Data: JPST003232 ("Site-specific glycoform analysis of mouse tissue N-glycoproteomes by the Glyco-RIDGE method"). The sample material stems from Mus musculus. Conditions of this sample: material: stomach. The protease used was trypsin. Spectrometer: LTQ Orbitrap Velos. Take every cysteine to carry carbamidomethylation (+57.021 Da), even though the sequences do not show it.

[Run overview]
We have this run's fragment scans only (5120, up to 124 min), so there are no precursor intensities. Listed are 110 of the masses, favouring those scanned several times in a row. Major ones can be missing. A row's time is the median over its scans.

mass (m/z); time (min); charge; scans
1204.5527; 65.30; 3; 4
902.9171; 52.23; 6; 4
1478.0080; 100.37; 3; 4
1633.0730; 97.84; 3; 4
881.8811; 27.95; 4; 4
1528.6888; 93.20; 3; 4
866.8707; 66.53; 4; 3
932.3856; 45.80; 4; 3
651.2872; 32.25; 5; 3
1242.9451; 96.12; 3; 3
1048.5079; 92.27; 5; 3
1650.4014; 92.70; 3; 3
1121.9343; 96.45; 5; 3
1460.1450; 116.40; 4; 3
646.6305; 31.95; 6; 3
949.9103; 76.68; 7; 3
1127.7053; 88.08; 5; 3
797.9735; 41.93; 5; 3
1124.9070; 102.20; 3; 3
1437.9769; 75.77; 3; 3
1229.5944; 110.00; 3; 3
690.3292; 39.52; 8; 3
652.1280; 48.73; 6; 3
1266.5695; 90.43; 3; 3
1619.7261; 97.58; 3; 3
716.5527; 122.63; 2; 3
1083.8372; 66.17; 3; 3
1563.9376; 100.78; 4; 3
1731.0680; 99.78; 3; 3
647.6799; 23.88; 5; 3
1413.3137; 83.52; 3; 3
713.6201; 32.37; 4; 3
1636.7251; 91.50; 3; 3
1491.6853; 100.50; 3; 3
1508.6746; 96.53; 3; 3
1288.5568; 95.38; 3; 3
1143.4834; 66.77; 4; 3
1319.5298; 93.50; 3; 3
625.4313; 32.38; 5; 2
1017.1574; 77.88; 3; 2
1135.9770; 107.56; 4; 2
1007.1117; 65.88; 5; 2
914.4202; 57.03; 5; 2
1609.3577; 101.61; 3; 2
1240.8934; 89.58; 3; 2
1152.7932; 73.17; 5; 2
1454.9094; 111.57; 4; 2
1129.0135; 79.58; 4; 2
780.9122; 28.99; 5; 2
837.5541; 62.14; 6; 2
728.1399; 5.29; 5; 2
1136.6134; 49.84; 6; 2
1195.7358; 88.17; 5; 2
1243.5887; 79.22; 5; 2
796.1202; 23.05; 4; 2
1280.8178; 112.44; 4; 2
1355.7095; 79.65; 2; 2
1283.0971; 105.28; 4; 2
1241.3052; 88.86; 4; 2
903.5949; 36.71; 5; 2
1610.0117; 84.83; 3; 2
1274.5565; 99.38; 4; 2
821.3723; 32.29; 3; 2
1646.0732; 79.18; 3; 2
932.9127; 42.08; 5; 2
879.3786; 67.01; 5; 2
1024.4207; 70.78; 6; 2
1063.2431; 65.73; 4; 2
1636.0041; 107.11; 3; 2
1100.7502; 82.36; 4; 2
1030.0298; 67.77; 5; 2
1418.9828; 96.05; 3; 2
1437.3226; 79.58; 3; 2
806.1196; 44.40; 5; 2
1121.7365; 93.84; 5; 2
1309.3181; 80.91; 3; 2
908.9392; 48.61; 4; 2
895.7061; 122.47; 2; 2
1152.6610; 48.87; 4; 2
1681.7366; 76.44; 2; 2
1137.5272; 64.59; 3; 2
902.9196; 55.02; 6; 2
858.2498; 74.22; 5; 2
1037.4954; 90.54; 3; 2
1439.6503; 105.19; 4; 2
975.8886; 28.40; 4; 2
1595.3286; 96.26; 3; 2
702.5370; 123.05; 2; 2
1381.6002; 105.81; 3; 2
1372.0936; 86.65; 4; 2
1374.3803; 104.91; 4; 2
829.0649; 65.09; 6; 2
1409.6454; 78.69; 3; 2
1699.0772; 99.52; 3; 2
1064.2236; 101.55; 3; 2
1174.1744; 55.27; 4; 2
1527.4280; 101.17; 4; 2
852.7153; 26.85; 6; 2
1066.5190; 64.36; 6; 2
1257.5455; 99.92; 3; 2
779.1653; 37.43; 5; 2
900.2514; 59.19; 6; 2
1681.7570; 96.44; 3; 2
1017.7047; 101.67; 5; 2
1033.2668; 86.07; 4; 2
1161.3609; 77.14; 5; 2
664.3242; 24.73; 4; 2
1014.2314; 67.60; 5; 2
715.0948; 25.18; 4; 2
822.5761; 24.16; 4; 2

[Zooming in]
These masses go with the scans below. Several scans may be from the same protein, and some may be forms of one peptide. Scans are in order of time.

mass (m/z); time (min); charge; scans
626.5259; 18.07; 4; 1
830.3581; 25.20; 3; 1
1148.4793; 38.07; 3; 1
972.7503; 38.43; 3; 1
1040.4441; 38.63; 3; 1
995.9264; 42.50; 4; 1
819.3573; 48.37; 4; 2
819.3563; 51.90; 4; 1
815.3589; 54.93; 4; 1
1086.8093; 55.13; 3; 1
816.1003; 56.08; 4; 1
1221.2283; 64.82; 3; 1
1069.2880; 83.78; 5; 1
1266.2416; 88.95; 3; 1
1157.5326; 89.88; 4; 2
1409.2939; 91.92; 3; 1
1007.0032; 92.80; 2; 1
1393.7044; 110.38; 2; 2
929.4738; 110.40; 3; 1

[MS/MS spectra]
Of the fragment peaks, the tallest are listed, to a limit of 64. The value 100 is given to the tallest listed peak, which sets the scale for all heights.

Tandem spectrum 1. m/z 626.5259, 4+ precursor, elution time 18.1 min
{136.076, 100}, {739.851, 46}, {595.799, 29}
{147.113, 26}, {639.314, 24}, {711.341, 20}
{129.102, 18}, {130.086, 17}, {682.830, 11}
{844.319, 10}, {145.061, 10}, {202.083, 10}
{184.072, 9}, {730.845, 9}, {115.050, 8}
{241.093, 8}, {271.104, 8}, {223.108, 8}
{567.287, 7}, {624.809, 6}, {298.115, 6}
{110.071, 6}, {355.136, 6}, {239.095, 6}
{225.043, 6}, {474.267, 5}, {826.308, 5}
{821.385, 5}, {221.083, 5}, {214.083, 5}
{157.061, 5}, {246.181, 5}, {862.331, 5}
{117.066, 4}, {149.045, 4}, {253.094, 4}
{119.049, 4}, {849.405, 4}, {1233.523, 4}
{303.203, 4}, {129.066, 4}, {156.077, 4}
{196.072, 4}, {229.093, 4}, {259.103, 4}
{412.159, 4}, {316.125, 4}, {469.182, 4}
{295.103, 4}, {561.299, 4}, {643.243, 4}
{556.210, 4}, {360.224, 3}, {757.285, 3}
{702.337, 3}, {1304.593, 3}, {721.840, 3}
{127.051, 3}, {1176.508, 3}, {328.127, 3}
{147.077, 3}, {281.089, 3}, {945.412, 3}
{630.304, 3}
Candidate: GGSGGGGGSSGGSYGGSSGGGR[Methyl]GGSSSGGGGVK
Posterior probability: 85%
Close rivals: something unlisted (prob. 15%)
Interpreted peaks: 136.08: Y immonium; 739.85: y19^2+; 595.80: y15^2+; 147.11: y1; 639.31: y16^2+; 711.34: y18^2+; 129.10: y1-H2O; 130.09: y1-NH3; 682.83: y17^2+; 844.32: b13-H2O; 145.06: int. GS; 202.08: b3; 184.07: b3-H2O; 730.85: y19-H2O^2+; 115.05: b2; 241.09: b4-H2O; 567.29: y14^2+; 298.12: b5-H2O; 355.14: b6-H2O; 474.27: y6; 821.39: y20^2+; 246.18: y2; 862.33: b13; 117.07: int. GS-CO; 849.41: y11; 303.20: y3; 229.09: int. GGGG; 259.10: b4; 412.16: b7-H2O; 316.13: b5; 469.18: b8-H2O; 561.30: y7; 643.24: b10-H2O; 556.21: b9-H2O; 360.22: y4; 757.29: b12-H2O; 702.34: y18-H2O^2+; 127.05: int. GS-H2O; 630.30: y16-H2O^2+

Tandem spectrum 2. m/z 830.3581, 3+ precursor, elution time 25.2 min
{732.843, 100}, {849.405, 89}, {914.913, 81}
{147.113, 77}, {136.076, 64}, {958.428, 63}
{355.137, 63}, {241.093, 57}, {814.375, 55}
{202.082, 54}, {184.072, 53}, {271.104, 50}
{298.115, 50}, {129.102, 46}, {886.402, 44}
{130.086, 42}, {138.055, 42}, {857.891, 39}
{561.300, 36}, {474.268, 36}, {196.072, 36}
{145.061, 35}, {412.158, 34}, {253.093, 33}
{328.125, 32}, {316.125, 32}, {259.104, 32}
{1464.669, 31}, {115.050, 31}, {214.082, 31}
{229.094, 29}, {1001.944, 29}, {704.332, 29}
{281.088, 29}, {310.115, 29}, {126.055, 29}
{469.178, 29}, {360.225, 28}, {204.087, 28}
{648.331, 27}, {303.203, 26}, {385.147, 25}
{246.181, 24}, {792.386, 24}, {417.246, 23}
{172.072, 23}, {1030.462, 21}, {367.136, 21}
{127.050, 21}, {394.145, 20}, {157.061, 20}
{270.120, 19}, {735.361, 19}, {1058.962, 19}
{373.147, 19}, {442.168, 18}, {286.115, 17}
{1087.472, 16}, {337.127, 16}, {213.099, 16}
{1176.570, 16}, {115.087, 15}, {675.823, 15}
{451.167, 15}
Against scan 1, this peptide measures about 14.02 Da lighter. Shared peaks include that scan's b5, y1, y2, y3, y4, y6, y7 and y11. Shifted by that mass, divided by the ion's charge: that scan's y17^2+ to 675.82, y18^2+ to 704.33, y19^2+ to 732.84, y20^2+ to 814.38.
Candidate: GGSGGGGGSSGGSYGGSSGGGRGGSSSGGGGVK
Posterior probability: 99%
Interpreted peaks: 732.84: y19^2+; 849.41: y11; 914.91: y23^2+; 147.11: y1; 136.08: Y immonium; 958.43: y24^2+; 355.14: b6-H2O; 241.09: b4-H2O; 814.38: y20^2+; 202.08: b3; 184.07: b3-H2O; 298.12: b5-H2O; 129.10: y1-H2O; 886.40: y22^2+; 130.09: y1-NH3; 857.89: y21^2+; 561.30: y7; 474.27: y6; 145.06: int. GS; 412.16: b7-H2O; 316.13: b5; 259.10: b4; 1464.67: y19; 115.05: b2; 229.09: int. GGGG; 1001.94: y25^2+; 704.33: y18^2+; 469.18: b8-H2O; 360.23: y4; 648.33: y8; 303.20: y3; 246.18: y2; 792.39: y10; 417.25: y5; 172.07: int. GGG; 1030.46: y26^2+; 127.05: int. GS-H2O; 735.36: y9; 1058.96: y27^2+; 373.15: b6; 1087.47: y28^2+; 1176.57: y15; 675.82: y17^2+

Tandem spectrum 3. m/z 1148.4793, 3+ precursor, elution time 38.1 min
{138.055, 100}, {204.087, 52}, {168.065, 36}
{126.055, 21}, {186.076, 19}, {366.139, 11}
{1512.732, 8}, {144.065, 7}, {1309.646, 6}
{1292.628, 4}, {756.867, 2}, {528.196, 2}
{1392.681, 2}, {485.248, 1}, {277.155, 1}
Candidate: YLYLASNHSNK with an N-glycan of about 2134 Da, composition not settled
Posterior probability: 90%
Interpreted peaks: 138.06: HexNAc fragment oxonium; 204.09: HexNAc oxonium; 168.07: HexNAc-2H2O oxonium; 186.08: HexNAc-H2O oxonium; 366.14: HexHexNAc oxonium; 1512.73: Y1; 144.07: HexNAc fragment oxonium; 1309.65: Y0; 756.87: Y1^2+; 528.20: Hex2HexNAc oxonium; 485.25: y4; 277.16: b2

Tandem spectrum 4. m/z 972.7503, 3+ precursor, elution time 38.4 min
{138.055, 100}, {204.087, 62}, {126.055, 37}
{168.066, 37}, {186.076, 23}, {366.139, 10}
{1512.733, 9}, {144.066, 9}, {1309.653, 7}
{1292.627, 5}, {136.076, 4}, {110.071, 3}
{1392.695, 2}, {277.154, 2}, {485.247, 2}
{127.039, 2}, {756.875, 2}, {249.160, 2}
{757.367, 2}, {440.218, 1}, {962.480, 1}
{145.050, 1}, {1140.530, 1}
Candidate: YLYLASNHSNK carrying about 1607 Da of N-glycan of unsettled composition
Posterior probability: 90%
Interpreted peaks: 138.06: HexNAc fragment oxonium; 204.09: HexNAc oxonium; 168.07: HexNAc-2H2O oxonium; 186.08: HexNAc-H2O oxonium; 366.14: HexHexNAc oxonium; 1512.73: Y1; 144.07: HexNAc fragment oxonium; 1309.65: Y0; 136.08: Y immonium; 110.07: H immonium; 277.15: b2; 485.25: y4; 756.88: Y1^2+; 249.16: a2; 757.37: y7; 440.22: b3; 962.48: b8

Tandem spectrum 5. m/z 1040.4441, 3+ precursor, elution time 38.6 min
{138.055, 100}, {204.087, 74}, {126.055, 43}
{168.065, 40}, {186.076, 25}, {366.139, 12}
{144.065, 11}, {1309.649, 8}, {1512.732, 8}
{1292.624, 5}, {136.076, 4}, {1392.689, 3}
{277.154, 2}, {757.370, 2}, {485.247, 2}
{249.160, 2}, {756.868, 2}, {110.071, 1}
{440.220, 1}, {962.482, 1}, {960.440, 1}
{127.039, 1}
Candidate: YLYLASNHSNK, glycosylated (about 1810 Da of glycan, composition uncertain)
Posterior probability: 90%
Interpreted peaks: 138.06: HexNAc fragment oxonium; 204.09: HexNAc oxonium; 168.07: HexNAc-2H2O oxonium; 186.08: HexNAc-H2O oxonium; 366.14: HexHexNAc oxonium; 144.07: HexNAc fragment oxonium; 1309.65: Y0; 1512.73: Y1; 136.08: Y immonium; 277.15: b2; 757.37: y7; 485.25: y4; 249.16: a2; 756.87: Y1^2+; 110.07: H immonium; 440.22: b3; 962.48: b8

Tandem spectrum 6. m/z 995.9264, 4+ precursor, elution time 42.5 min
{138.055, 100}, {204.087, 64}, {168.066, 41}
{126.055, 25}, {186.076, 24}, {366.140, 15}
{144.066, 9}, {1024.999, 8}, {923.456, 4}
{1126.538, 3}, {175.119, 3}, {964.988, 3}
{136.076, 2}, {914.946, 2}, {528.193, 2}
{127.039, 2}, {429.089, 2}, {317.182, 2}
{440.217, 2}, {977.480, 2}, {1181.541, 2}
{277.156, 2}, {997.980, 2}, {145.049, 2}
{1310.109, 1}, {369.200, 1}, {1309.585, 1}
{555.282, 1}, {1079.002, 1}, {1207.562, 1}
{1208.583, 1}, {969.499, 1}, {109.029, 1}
Candidate: YLYLASNHSNKWGHR, glycosylated (about 2134 Da of glycan, composition uncertain), taking the precursor as the M+1 isotope peak
Posterior probability: 90%
Interpreted peaks: 138.06: HexNAc fragment oxonium; 204.09: HexNAc oxonium; 168.07: HexNAc-2H2O oxonium; 186.08: HexNAc-H2O oxonium; 366.14: HexHexNAc oxonium; 144.07: HexNAc fragment oxonium; 1025.00: Y1^2+; 923.46: Y0^2+; 1126.54: Y2^2+; 175.12: y1; 136.08: Y immonium; 528.19: Hex2HexNAc oxonium; 440.22: b3; 277.16: b2; 369.20: y3; 555.28: y4; 1207.56: Y3^2+

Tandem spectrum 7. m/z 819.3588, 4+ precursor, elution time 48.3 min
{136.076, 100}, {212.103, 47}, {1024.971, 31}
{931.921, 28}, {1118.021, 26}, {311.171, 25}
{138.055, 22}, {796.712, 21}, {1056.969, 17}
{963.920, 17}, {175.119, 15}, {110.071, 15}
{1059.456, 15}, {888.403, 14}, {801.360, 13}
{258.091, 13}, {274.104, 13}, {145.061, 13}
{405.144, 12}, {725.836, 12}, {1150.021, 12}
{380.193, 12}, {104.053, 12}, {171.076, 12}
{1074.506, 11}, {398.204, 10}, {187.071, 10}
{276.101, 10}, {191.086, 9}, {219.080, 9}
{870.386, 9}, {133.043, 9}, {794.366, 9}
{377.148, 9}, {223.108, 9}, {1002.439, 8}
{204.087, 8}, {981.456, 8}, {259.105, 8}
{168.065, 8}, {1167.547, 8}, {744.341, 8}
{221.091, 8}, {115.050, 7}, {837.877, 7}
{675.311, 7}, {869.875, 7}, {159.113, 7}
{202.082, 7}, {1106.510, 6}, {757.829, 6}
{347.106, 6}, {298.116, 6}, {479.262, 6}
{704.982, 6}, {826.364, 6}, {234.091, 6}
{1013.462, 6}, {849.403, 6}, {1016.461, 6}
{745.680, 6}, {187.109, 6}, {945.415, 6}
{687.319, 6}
Candidate: MSGECTPNVSVSVSTSHTSM[Oxidation]SGSSSR[Methyl]GGGSGGGR
Posterior probability: 30%
Close rivals: something unlisted (prob. 70%)
Interpreted peaks: 1024.97: y23-CH4SO^2+; 931.92: y21-CH4SO^2+; 1118.02: y25-CH4SO^2+; 311.17: int. PNV; 1056.97: y23^2+; 963.92: y21^2+; 175.12: y1; 110.07: H immonium; 258.09: b3-H2O; 274.10: int. SGE; 405.14: b4; 725.84: y17-CH4SO^2+; 1150.02: y25^2+; 104.05: M immonium; 1074.51: y13-H2O; 398.20: int. PNVS; 276.10: b3; 191.09: a2; 219.08: b2; 133.04: C(cam) immonium; 794.37: y18-CH4SO^2+; 377.15: a4; 981.46: y22-CH4SO^2+; 259.11: int. GGGS; 837.88: y19-CH4SO^2+; 869.88: y19^2+; 202.08: int. GGS; 1106.51: y24^2+; 757.83: y17^2+; 704.98: y23^3+; 826.36: y18^2+; 1013.46: y22^2+

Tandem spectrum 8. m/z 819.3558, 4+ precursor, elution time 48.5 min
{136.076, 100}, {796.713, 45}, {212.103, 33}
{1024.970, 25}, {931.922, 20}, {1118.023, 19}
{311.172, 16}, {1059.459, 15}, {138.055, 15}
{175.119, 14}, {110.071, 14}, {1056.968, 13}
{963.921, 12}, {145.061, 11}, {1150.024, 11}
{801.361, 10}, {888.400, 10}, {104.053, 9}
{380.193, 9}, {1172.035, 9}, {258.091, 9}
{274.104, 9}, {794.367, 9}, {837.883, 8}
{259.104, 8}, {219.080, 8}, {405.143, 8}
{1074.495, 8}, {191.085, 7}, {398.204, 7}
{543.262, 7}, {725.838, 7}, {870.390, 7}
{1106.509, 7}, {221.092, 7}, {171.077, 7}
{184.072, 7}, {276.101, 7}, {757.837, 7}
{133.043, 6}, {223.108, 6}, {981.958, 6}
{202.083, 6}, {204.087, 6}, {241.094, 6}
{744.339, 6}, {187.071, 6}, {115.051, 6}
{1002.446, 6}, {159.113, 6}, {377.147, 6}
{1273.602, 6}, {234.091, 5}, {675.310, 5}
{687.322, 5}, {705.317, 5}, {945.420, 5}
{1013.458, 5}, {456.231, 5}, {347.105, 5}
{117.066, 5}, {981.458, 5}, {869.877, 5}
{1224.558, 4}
Candidate: MSGECTPNVSVSVSTSHTSM[Oxidation]SGSSSR[Methyl]GGGSGGGR
Posterior probability: 30%
Close rivals: something unlisted (prob. 70%)
Interpreted peaks: 1024.97: y23-CH4SO^2+; 931.92: y21-CH4SO^2+; 1118.02: y25-CH4SO^2+; 311.17: int. PNV; 175.12: y1; 110.07: H immonium; 1056.97: y23^2+; 963.92: y21^2+; 1150.02: y25^2+; 104.05: M immonium; 258.09: b3-H2O; 274.10: int. SGE; 837.88: y19-CH4SO^2+; 259.10: int. GGGS; 219.08: b2; 405.14: b4; 1074.50: y13-H2O; 191.09: a2; 398.20: int. PNVS; 725.84: y17-CH4SO^2+; 870.39: y28^3+; 1106.51: y24^2+; 184.07: int. GGS-H2O; 276.10: b3; 757.84: y17^2+; 133.04: C(cam) immonium; 981.96: y22-CH4SO^2+ 13C; 202.08: int. GGS; 377.15: a4; 1013.46: y22^2+; 347.11: int. GEC; 981.46: y22-CH4SO^2+; 869.88: y19^2+

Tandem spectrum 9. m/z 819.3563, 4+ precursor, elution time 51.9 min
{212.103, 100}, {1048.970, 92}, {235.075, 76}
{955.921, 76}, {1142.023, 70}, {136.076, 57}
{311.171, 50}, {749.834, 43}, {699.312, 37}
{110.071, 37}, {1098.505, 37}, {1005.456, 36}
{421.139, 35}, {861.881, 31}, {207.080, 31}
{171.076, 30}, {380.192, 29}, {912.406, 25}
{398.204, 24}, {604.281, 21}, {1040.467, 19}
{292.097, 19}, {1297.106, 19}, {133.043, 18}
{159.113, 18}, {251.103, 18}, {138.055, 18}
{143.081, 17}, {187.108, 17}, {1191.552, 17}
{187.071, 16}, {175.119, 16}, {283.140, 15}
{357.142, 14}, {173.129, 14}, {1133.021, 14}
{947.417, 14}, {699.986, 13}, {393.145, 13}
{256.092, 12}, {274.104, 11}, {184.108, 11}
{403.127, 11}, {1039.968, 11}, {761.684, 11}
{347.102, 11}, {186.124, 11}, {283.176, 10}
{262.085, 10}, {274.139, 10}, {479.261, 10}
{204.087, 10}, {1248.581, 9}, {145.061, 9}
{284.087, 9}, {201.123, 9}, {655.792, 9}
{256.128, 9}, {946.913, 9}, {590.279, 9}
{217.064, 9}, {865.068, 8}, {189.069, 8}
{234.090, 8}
Candidate: M[Oxidation]SGECTPNVSVSVSTSHTSMSGSSSR[Methyl]GGGSGGGR
Posterior probability: 80%
Close rivals: something unlisted (prob. 20%)
Interpreted peaks: 212.10: int. PN; 1048.97: y23^2+; 235.08: b2; 955.92: y21^2+; 1142.02: y25^2+; 311.17: int. PNV; 749.83: y17^2+; 699.31: y16^2+; 110.07: H immonium; 1098.51: y24^2+; 1005.46: y22^2+; 421.14: b4; 861.88: y19^2+; 207.08: a2; 171.08: b2-CH4SO; 912.41: y20^2+; 398.20: int. PNVS; 604.28: y8; 1040.47: y23-NH3^2+; 292.10: b3; 1297.11: y28^2+; 133.04: C(cam) immonium; 159.11: int. VS-CO; 187.11: int. VS; 1191.55: y26^2+; 187.07: int. GE; 175.12: y1; 357.14: b4-CH4SO; 1133.02: y25-H2O^2+; 947.42: y21-NH3^2+; 393.15: a4; 256.09: int. SGE-H2O; 274.10: int. SGE; 184.11: int. PN-CO; 403.13: b4-H2O; 1039.97: y23-H2O^2+; 761.68: y25^3+; 347.10: int. GEC; 262.09: int. CT; 274.14: int. SVS; 1248.58: y27^2+; 145.06: int. SG; 655.79: y15^2+; 256.13: int. SVS-H2O; 946.91: y21-H2O^2+; 590.28: y14^2+; 217.06: b2-H2O; 865.07: y28^3+; 234.09: int. CT-CO

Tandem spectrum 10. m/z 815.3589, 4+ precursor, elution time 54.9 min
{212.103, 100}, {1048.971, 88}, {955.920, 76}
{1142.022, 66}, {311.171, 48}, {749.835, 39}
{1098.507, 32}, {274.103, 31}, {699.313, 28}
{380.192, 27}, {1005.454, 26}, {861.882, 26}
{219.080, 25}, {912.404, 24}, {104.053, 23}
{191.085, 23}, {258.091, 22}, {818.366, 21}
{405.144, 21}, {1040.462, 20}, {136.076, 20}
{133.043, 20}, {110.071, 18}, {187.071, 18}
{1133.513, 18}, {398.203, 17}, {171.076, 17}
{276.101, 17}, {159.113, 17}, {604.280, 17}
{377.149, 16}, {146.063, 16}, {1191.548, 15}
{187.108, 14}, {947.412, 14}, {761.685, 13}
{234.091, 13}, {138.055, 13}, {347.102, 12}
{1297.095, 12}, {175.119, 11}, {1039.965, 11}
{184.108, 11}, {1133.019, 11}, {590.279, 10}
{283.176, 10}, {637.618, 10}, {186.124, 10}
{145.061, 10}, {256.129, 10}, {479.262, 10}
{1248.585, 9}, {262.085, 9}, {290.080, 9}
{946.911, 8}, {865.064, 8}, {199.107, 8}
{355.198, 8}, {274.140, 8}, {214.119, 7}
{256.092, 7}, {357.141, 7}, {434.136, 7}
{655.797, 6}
Candidate: MSGECTPNVSVSVSTSHTSMSGSSSR[Methyl]GGGSGGGR
Posterior probability: 80%
Close rivals: something unlisted (prob. 20%)
Interpreted peaks: 212.10: int. PN; 1048.97: y23^2+; 955.92: y21^2+; 1142.02: y25^2+; 311.17: int. PNV; 749.84: y17^2+; 1098.51: y24^2+; 274.10: int. SGE; 699.31: y16^2+; 1005.45: y22^2+; 861.88: y19^2+; 219.08: b2; 912.40: y20^2+; 104.05: M immonium; 191.09: a2; 258.09: b3-H2O; 818.37: y18^2+; 405.14: b4; 1040.46: y23-H2O^2+ 13C; 133.04: C(cam) immonium; 110.07: H immonium; 187.07: int. GE; 1133.51: y25-NH3^2+; 398.20: int. PNVS; 276.10: b3; 159.11: int. VS-CO; 604.28: y8; 377.15: a4; 1191.55: y26^2+; 187.11: int. VS; 947.41: y21-NH3^2+; 761.69: y25^3+; 234.09: int. CT-CO; 347.10: int. GEC; 1297.10: y28^2+; 175.12: y1; 1039.97: y23-H2O^2+; 184.11: int. PN-CO; 1133.02: y25-H2O^2+; 590.28: y14^2+; 637.62: y21^3+; 186.12: int. NV-CO; 145.06: int. SG; 256.13: int. SVS-H2O; 1248.59: y27^2+; 262.09: int. CT; 290.08: int. EC; 946.91: y21-H2O^2+; 865.06: y28^3+; 199.11: int. TP; 274.14: int. SVS; 214.12: int. NV; 256.09: int. SGE-H2O; 434.14: int. SGEC; 655.80: y15^2+

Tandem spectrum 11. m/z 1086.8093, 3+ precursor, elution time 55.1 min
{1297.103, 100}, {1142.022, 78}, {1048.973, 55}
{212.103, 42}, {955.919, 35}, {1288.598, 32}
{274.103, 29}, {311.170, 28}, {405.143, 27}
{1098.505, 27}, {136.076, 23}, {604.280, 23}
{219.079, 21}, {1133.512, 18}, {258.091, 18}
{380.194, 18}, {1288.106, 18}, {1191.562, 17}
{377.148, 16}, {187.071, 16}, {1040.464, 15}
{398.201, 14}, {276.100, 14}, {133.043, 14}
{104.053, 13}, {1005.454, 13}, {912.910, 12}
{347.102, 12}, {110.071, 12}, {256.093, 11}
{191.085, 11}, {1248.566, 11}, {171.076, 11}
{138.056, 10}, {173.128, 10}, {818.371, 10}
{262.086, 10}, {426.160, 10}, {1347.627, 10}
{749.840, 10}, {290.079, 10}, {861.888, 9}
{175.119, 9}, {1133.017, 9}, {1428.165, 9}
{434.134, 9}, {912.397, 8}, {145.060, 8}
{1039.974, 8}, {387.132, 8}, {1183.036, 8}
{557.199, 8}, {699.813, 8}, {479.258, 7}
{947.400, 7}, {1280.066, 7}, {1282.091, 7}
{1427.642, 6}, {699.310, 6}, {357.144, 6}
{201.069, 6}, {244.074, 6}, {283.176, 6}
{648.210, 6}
Candidate: MSGECTPNVSVSVSTSHTSMSGSSSR[Methyl]GGGSGGGR
Posterior probability: 75%
Close rivals: something unlisted (prob. 25%)
Interpreted peaks: 1297.10: y28^2+; 1142.02: y25^2+; 1048.97: y23^2+; 212.10: int. PN; 955.92: y21^2+; 1288.60: y28-NH3^2+; 274.10: int. SGE; 311.17: int. PNV; 405.14: b4; 1098.51: y24^2+; 604.28: y8; 219.08: b2; 1133.51: y25-NH3^2+; 258.09: b3-H2O; 1288.11: y28-H2O^2+; 1191.56: y26^2+; 377.15: a4; 187.07: int. GE; 1040.46: y23-NH3^2+; 398.20: int. PNVS; 276.10: b3; 133.04: C(cam) immonium; 104.05: M immonium; 1005.45: y22^2+; 347.10: int. GEC; 110.07: H immonium; 256.09: int. SGE-H2O; 191.09: a2; 1248.57: y27^2+; 818.37: y18^2+; 262.09: int. CT; 1347.63: y29^2+; 749.84: y17^2+; 290.08: int. EC; 861.89: y19^2+; 175.12: y1; 1133.02: y25-H2O^2+; 434.13: int. SGEC; 912.40: y20^2+; 145.06: int. SG; 1039.97: y23-H2O^2+; 387.13: b4-H2O; 1183.04: y26-NH3^2+; 699.81: y16^2+ 13C; 947.40: y21-NH3^2+; 1427.64: y30^2+; 699.31: y16^2+; 201.07: b2-H2O; 244.07: int. CT-H2O; 648.21: b6-H2O

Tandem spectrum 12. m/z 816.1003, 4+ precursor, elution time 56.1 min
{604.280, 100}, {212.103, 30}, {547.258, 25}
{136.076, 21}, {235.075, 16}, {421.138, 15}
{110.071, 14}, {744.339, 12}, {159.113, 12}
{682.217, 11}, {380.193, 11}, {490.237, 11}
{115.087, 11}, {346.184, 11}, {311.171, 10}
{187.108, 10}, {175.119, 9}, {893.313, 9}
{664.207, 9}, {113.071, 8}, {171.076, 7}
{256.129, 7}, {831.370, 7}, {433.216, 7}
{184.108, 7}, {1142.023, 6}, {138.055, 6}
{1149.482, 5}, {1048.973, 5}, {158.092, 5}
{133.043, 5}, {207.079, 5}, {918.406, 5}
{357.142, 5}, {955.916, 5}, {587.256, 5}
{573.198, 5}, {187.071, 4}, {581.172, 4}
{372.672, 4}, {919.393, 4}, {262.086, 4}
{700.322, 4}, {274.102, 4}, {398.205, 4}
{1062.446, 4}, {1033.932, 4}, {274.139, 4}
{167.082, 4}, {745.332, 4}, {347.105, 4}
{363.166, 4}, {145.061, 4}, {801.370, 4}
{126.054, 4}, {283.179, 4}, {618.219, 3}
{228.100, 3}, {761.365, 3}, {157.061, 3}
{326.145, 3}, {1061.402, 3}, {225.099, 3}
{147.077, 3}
Candidate: M[Oxidation]SGECTPN[Deamidated]VSVSVSTSHTSMSGSSSRGGGSGGGR
Posterior probability: 50%
Close rivals: M[Oxidation]SGECTPNVSVSVSTSHTSMSGSSSRGGGSGGGR isolated at M+1 (prob. 35%)
A deamidated peptide is hard to tell from a heavier isotope of the unmodified one.
Interpreted peaks (first sequence): 604.28: y8; 547.26: y7; 235.08: b2; 421.14: b4; 110.07: H immonium; 159.11: int. VS-CO; 682.22: b6; 490.24: y6; 346.18: y4; 187.11: int. VS; 175.12: y1; 664.21: b6-H2O; 171.08: b2-CH4SO; 256.13: int. SVS-H2O; 433.22: y5; 158.09: y1-NH3; 133.04: C(cam) immonium; 207.08: a2; 357.14: b4-CH4SO; 587.26: y8-NH3; 187.07: int. GE; 581.17: b5; 262.09: int. CT; 274.10: int. SGE; 274.14: int. SVS; 347.11: int. GEC; 145.06: int. SG; 618.22: b6-CH4SO; 228.10: b3-CH4SO; 326.15: int. TSH; 225.10: int. SH

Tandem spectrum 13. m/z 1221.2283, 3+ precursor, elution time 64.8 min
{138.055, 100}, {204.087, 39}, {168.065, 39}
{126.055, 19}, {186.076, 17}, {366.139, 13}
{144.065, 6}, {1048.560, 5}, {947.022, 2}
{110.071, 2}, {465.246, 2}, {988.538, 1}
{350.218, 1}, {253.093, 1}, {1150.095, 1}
Candidate: unassigned

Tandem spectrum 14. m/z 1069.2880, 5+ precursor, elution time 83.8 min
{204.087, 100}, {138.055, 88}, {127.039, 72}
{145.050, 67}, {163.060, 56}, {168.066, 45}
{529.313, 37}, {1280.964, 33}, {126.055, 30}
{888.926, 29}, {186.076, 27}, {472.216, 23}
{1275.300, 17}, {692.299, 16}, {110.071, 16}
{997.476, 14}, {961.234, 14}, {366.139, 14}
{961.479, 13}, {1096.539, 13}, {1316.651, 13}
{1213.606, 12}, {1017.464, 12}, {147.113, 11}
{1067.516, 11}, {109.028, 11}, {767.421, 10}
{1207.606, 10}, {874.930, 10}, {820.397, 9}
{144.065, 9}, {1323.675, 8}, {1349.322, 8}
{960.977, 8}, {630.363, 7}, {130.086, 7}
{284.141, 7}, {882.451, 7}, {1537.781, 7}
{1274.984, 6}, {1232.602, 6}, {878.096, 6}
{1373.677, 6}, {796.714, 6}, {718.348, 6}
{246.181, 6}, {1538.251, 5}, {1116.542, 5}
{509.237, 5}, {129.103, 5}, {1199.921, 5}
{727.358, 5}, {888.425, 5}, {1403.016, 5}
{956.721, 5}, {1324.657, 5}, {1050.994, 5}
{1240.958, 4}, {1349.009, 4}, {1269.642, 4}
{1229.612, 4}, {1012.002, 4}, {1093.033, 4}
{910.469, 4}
Candidate: not identified

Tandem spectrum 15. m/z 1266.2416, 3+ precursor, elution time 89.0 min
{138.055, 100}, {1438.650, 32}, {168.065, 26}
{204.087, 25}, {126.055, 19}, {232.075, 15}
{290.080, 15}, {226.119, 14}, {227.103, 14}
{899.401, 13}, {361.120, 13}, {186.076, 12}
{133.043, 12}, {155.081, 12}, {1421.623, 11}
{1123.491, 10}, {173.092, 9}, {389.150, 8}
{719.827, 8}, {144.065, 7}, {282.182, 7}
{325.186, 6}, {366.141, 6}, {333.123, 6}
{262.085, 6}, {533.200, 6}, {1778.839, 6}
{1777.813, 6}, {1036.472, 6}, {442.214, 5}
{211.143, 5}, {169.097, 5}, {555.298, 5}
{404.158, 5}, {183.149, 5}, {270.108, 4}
Candidate: ATACEVNPLACLSQTATCAPEIPAFSHGGFAYRDN
Posterior probability: 60%
Close rivals: something unlisted (prob. 40%)
Interpreted peaks: 1438.65: y13; 226.12: b3-H2O; 899.40: y8; 361.12: int. ACE; 133.04: C(cam) immonium; 155.08: b2-H2O; 1421.62: y13-NH3; 1123.49: y10; 173.09: b2; 389.15: int. CEV; 719.83: y13^2+; 282.18: int. PLA; 325.19: int. NPL; 333.12: int. TAC; 533.20: b5; 1777.81: y16; 442.21: int. PLAC; 555.30: int. PLACL; 404.16: b4

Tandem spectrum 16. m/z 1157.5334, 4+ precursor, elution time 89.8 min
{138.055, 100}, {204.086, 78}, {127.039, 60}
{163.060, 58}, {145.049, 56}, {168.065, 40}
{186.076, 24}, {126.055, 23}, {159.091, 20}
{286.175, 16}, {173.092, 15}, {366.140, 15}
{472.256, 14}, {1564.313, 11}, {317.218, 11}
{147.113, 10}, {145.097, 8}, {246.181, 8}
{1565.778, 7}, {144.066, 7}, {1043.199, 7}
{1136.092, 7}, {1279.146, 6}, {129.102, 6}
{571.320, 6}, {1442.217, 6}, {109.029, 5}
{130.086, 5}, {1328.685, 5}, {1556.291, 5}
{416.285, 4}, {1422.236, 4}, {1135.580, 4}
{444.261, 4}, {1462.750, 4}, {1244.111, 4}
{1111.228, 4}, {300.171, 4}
Candidate: TALWVATDHNTDN[Glycan:HexNAc2Hex8]TSAILREWLVAVK
Posterior probability: 90%
Interpreted peaks: 138.06: HexNAc fragment oxonium; 204.09: HexNAc oxonium; 168.07: HexNAc-2H2O oxonium; 186.08: HexNAc-H2O oxonium; 159.09: W immonium; 286.18: b3; 173.09: b2; 366.14: HexHexNAc oxonium; 472.26: b4; 1564.31: Y1^2+; 317.22: y3; 147.11: y1; 145.10: a2; 246.18: y2; 144.07: HexNAc fragment oxonium; 1043.20: Y1^3+; 129.10: y1-H2O; 571.32: b5; 130.09: y1-NH3; 416.29: y4; 444.26: a4; 1462.75: Y0^2+; 300.17: int. LW

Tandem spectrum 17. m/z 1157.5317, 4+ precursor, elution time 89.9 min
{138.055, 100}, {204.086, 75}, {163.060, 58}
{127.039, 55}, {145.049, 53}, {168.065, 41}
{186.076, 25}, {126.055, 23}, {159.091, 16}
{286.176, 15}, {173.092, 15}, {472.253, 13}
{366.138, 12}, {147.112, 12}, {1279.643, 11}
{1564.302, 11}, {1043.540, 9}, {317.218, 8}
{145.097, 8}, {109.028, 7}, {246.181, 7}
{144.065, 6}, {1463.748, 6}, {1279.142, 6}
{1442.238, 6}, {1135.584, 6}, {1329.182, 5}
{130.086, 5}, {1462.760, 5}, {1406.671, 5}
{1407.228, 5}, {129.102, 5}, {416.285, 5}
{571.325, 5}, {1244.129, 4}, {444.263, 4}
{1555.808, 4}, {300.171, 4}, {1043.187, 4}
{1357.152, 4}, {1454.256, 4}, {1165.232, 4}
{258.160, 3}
Candidate: TALWVATDHNTDN[Glycan:HexNAc2Hex8]TSAILREWLVAVK
Posterior probability: 90%
Interpreted peaks: 138.06: HexNAc fragment oxonium; 204.09: HexNAc oxonium; 168.07: HexNAc-2H2O oxonium; 186.08: HexNAc-H2O oxonium; 159.09: W immonium; 286.18: b3; 173.09: b2; 472.25: b4; 366.14: HexHexNAc oxonium; 147.11: y1; 1564.30: Y1^2+; 317.22: y3; 145.10: a2; 246.18: y2; 144.07: HexNAc fragment oxonium; 130.09: y1-NH3; 1462.76: Y0^2+; 129.10: y1-H2O; 416.29: y4; 571.33: b5; 444.26: a4; 300.17: int. LW

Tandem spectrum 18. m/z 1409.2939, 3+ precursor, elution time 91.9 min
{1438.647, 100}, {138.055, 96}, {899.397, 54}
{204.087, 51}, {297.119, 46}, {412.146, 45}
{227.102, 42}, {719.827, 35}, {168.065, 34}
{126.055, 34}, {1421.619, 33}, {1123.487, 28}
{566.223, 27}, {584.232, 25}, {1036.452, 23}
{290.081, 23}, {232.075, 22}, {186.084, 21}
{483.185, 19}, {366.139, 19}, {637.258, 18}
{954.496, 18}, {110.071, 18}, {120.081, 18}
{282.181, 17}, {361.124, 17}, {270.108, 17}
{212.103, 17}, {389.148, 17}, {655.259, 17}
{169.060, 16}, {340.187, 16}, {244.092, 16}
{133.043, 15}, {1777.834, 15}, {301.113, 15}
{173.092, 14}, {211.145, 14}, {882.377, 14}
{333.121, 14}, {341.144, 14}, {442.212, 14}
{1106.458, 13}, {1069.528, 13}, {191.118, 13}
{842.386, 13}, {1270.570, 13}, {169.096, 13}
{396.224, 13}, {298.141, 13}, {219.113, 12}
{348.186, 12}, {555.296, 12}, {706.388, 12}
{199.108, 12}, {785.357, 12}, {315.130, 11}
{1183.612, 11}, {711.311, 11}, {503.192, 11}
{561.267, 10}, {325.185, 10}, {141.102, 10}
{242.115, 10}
Candidate: EGQDATACEVNPLACLSQTATCAPEIPAFSHGGFAYRDN
Posterior probability: 60%
Close rivals: something unlisted (prob. 40%)
Interpreted peaks: 1438.65: y13; 899.40: y8; 297.12: b3-H2O; 412.15: b4-H2O; 227.10: int. PE; 719.83: y13^2+; 1421.62: y13-NH3; 1123.49: y10; 584.23: b6-H2O; 1036.45: y9; 290.08: int. CE; 232.08: int. AC; 483.19: b5-H2O; 110.07: H immonium; 120.08: F immonium; 282.18: int. PLA; 212.10: int. NP; 389.15: int. CEV; 655.26: b7-H2O; 169.06: b2-H2O; 340.19: int. PEI; 244.09: int. QD; 133.04: C(cam) immonium; 1777.83: y16; 301.11: int. GQD; 173.09: int. AT; 211.15: int. PL; 882.38: y8-NH3; 333.12: int. TAC; 442.21: int. PLAC; 1106.46: y10-NH3; 191.12: int. AF-CO; 842.39: y7; 1270.57: y11; 169.10: int. AP; 396.22: int. NPLA; 298.14: int. APE; 219.11: int. AF; 555.30: int. PLACL; 199.11: int. PE-CO; 785.36: y6; 315.13: b3; 711.31: y13-NH3^2+; 503.19: int. CEVN; 325.19: int. NPL; 141.10: int. AP-CO

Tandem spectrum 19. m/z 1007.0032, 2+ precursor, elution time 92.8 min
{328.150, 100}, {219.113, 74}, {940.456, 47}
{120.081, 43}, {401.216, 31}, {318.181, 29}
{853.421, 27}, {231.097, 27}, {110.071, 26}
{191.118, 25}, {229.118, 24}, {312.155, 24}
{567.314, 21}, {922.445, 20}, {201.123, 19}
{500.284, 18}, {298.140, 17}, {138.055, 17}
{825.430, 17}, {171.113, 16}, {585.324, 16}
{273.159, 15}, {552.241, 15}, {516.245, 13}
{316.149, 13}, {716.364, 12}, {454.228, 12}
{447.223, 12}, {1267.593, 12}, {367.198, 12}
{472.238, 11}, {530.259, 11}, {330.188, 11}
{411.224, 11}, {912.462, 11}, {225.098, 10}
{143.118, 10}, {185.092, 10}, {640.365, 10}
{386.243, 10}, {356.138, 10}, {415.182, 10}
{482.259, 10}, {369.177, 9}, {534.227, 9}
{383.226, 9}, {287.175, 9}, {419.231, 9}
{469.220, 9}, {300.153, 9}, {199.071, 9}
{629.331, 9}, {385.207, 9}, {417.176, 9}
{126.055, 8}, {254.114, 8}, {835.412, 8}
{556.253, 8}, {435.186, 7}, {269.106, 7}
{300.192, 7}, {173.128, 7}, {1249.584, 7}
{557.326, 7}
Candidate: FAVESLVPSSLSLMHSPPD
Posterior probability: 90%
Interpreted peaks: 328.15: y3; 219.11: b2; 120.08: F immonium; 318.18: b3; 231.10: y2; 110.07: H immonium; 191.12: a2; 298.14: int. VES-H2O; 585.32: int. PSSLSL; 552.24: y5; 516.25: b5-H2O; 316.15: int. VES; 447.22: b4; 1267.59: y12; 472.24: int. PSSLS; 356.14: int. MHS; 415.18: y4; 534.23: y5-H2O; 419.23: a4; 469.22: int. SLMH; 300.15: int. AVE; 629.33: b6-H2O; 385.21: int. PSSL; 300.19: int. SLV; 1249.58: y12-H2O

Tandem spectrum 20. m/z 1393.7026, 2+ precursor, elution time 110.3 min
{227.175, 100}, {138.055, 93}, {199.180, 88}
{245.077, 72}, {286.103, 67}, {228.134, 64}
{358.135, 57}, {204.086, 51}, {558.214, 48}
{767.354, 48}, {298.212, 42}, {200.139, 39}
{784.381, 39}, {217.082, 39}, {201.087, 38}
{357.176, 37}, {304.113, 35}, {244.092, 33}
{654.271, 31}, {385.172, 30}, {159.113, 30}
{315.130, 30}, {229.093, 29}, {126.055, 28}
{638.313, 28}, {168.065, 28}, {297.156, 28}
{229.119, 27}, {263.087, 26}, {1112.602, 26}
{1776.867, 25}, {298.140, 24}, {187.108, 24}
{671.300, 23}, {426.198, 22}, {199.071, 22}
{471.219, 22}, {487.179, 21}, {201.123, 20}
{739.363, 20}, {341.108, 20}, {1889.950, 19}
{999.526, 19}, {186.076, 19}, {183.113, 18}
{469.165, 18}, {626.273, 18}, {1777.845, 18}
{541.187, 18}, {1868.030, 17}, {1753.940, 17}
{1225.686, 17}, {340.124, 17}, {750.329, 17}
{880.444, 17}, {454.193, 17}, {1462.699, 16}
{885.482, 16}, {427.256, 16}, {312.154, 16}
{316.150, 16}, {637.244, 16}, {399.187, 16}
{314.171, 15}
Candidate: LLAENNEIISNIRDSVINLSESVED
Posterior probability: 90%
Interpreted peaks: 227.18: b2; 199.18: a2; 245.08: y2-H2O; 286.10: int. SES-H2O; 358.14: int. ENN; 767.35: b7-NH3; 298.21: b3; 784.38: b7; 357.18: int. NEI; 304.11: int. SES; 315.13: int. AEN; 638.31: b6-NH3; 263.09: y2; 1776.87: y16; 298.14: int. ESV-H2O; 471.22: int. NNEI; 487.18: int. ENNE; 1889.95: y17; 340.12: int. ENN-H2O; 880.44: b8-NH3; 1462.70: y13; 427.26: b4; 316.15: int. ESV; 314.17: int. LAE

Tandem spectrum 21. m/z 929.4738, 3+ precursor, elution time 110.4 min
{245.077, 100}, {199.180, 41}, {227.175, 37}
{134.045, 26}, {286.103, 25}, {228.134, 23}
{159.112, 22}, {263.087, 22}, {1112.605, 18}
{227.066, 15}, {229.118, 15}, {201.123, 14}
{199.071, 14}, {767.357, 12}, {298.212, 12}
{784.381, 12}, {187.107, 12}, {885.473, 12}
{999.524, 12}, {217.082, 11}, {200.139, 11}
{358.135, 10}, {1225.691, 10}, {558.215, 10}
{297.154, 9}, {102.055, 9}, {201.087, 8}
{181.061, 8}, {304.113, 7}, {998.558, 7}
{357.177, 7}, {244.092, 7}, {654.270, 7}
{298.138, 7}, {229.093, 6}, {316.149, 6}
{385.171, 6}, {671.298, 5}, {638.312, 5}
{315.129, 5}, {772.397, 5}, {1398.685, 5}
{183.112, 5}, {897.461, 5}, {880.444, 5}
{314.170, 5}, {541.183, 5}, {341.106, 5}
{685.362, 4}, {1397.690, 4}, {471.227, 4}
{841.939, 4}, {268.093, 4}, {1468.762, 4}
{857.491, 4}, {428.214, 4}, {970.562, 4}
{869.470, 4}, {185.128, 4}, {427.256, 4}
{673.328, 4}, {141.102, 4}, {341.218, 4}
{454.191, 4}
The same neutral mass as scan 20, in a different charge state and at about the same time. Shared peaks include that scan's b2, b3, b4, b7 and y2.
Candidate: LLAENNEIISNIRDSVINLSESVED
Posterior probability: 90%
Interpreted peaks: 245.08: y2-H2O; 199.18: a2; 227.18: b2; 134.05: y1; 286.10: int. SES-H2O; 228.13: int. NI; 159.11: int. SV-CO; 263.09: y2; 229.12: int. VE; 201.12: int. IS; 199.07: int. SE-H2O; 767.36: b7-NH3; 298.21: b3; 784.38: b7; 187.11: int. SV; 217.08: int. SE; 200.14: int. NI-CO; 358.14: int. ENN; 102.06: E immonium; 201.09: int. AE; 304.11: int. SES; 357.18: int. NEI; 244.09: int. EN; 298.14: int. ESV-H2O; 229.09: int. NN; 316.15: int. ESV; 638.31: b6-NH3; 315.13: int. AEN; 183.11: int. IS-H2O; 897.46: b8; 880.44: b8-NH3; 314.17: int. LAE; 841.94: b15^2+; 428.21: int. LAEN; 869.47: a8; 185.13: int. LA; 427.26: b4; 341.22: int. INL

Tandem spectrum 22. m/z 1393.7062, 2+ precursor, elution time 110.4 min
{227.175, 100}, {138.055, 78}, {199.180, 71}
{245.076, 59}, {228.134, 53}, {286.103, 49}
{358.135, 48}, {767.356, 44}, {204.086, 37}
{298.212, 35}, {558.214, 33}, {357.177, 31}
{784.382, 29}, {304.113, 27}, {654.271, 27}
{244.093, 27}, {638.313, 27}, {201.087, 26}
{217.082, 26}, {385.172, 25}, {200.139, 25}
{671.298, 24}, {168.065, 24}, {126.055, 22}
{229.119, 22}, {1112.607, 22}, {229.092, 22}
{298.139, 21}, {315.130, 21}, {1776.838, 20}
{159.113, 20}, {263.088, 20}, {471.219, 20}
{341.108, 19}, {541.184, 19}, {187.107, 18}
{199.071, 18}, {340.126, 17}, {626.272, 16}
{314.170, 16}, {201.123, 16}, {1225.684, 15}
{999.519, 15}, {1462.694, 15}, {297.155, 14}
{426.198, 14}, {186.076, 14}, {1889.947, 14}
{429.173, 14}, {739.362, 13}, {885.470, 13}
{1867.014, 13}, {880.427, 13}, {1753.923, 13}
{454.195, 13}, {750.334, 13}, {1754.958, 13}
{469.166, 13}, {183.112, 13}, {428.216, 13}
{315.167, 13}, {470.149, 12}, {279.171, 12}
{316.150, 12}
Same neutral mass as scan 21, in a different charge state and at about the same time. Recurring here: that scan's b2, b3, b7 and y2.
Candidate: LLAENNEIISNIRDSVINLSESVED
Posterior probability: 90%
Interpreted peaks: 227.18: b2; 199.18: a2; 245.08: y2-H2O; 286.10: int. SES-H2O; 358.14: int. ENN; 767.36: b7-NH3; 298.21: b3; 357.18: int. NEI; 784.38: b7; 304.11: int. SES; 638.31: b6-NH3; 298.14: int. ESV-H2O; 315.13: int. AEN; 1776.84: y16; 263.09: y2; 471.22: int. NNEI; 340.13: int. ENN-H2O; 314.17: int. LAE; 1462.69: y13; 297.16: int. ISN-H2O; 1889.95: y17; 429.17: int. AENN; 880.43: b8-NH3; 428.22: int. LAEN; 315.17: int. ISN; 316.15: int. ESV

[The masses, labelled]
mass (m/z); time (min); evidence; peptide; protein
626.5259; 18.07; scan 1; GGSGGGGGSSGGSYGGSSGGGR[Methyl]GGSSSGGGGVK; Krt1 (or a close relative), a contaminant
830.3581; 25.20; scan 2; GGSGGGGGSSGGSYGGSSGGGRGGSSSGGGGVK; Krt1 (or a close relative), a contaminant
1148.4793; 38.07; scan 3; YLYLASNHSNK plus an N-glycan near 2134 Da; its composition is open; Aoc3
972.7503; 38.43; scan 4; YLYLASNHSNK with an N-glycan of about 1607 Da, composition not settled; Aoc3
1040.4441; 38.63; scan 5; YLYLASNHSNK, glycosylated (about 1810 Da of glycan, composition uncertain); Aoc3
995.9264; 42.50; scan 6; YLYLASNHSNKWGHR carrying about 2134 Da of N-glycan of unsettled composition, taking the precursor as the M+1 isotope peak; Aoc3
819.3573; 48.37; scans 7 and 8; MSGECTPNVSVSVSTSHTSM[Oxidation]SGSSSR[Methyl]GGGSGGGR (only a guess); Krt1 (or a close relative), a contaminant, if the peptide is right
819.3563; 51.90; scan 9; M[Oxidation]SGECTPNVSVSVSTSHTSMSGSSSR[Methyl]GGGSGGGR (uncertain); Krt1 (or a close relative), a contaminant, if the peptide is right
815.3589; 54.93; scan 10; MSGECTPNVSVSVSTSHTSMSGSSSR[Methyl]GGGSGGGR (uncertain); Krt1 (or a close relative), a contaminant, if the peptide is right
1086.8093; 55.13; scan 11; MSGECTPNVSVSVSTSHTSMSGSSSR[Methyl]GGGSGGGR (uncertain); Krt1 (or a close relative), a contaminant, if the peptide is right
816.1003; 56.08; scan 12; M[Oxidation]SGECTPN[Deamidated]VSVSVSTSHTSMSGSSSRGGGSGGGR (uncertain); Krt1 (or a close relative), a contaminant
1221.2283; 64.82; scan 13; unknown; -
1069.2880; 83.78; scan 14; unknown; -
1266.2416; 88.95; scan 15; ATACEVNPLACLSQTATCAPEIPAFSHGGFAYRDN (uncertain); Aoc3, if the peptide is right
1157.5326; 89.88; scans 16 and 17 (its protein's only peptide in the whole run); TALWVATDHNTDN[Glycan:HexNAc2Hex8]TSAILREWLVAVK; Colgalt1 (rests on one peptide)
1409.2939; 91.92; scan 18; EGQDATACEVNPLACLSQTATCAPEIPAFSHGGFAYRDN (uncertain); Aoc3, if the peptide is right
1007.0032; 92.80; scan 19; FAVESLVPSSLSLMHSPPD; Man2a1
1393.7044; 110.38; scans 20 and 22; LLAENNEIISNIRDSVINLSESVED; Man2a1
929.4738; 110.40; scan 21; LLAENNEIISNIRDSVINLSESVED; Man2a1

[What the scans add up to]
- Scans 1, 2 and 12: 2 peptides of Keratin, type II cytoskeletal 1 (Krt1, P04104), a common contaminant. These scans cover residues 501-534 and 586-618 of its 637 residues. Scans 7, 8, 9, 10 and 11 may belong here too.
- Scans 3, 4, 5 and 6: 2 peptides of Amine oxidase [copper-containing] 3 (Aoc3, O70423). These scans cover residues 586-600 of its 765 residues. Scans 15 and 18 may belong here too.
- Scans 19, 20, 21 and 22: 2 peptides of Alpha-mannosidase 2 (Man2a1, P27046). These scans cover residues 61-85 and 1108-1126 of its 1150 residues.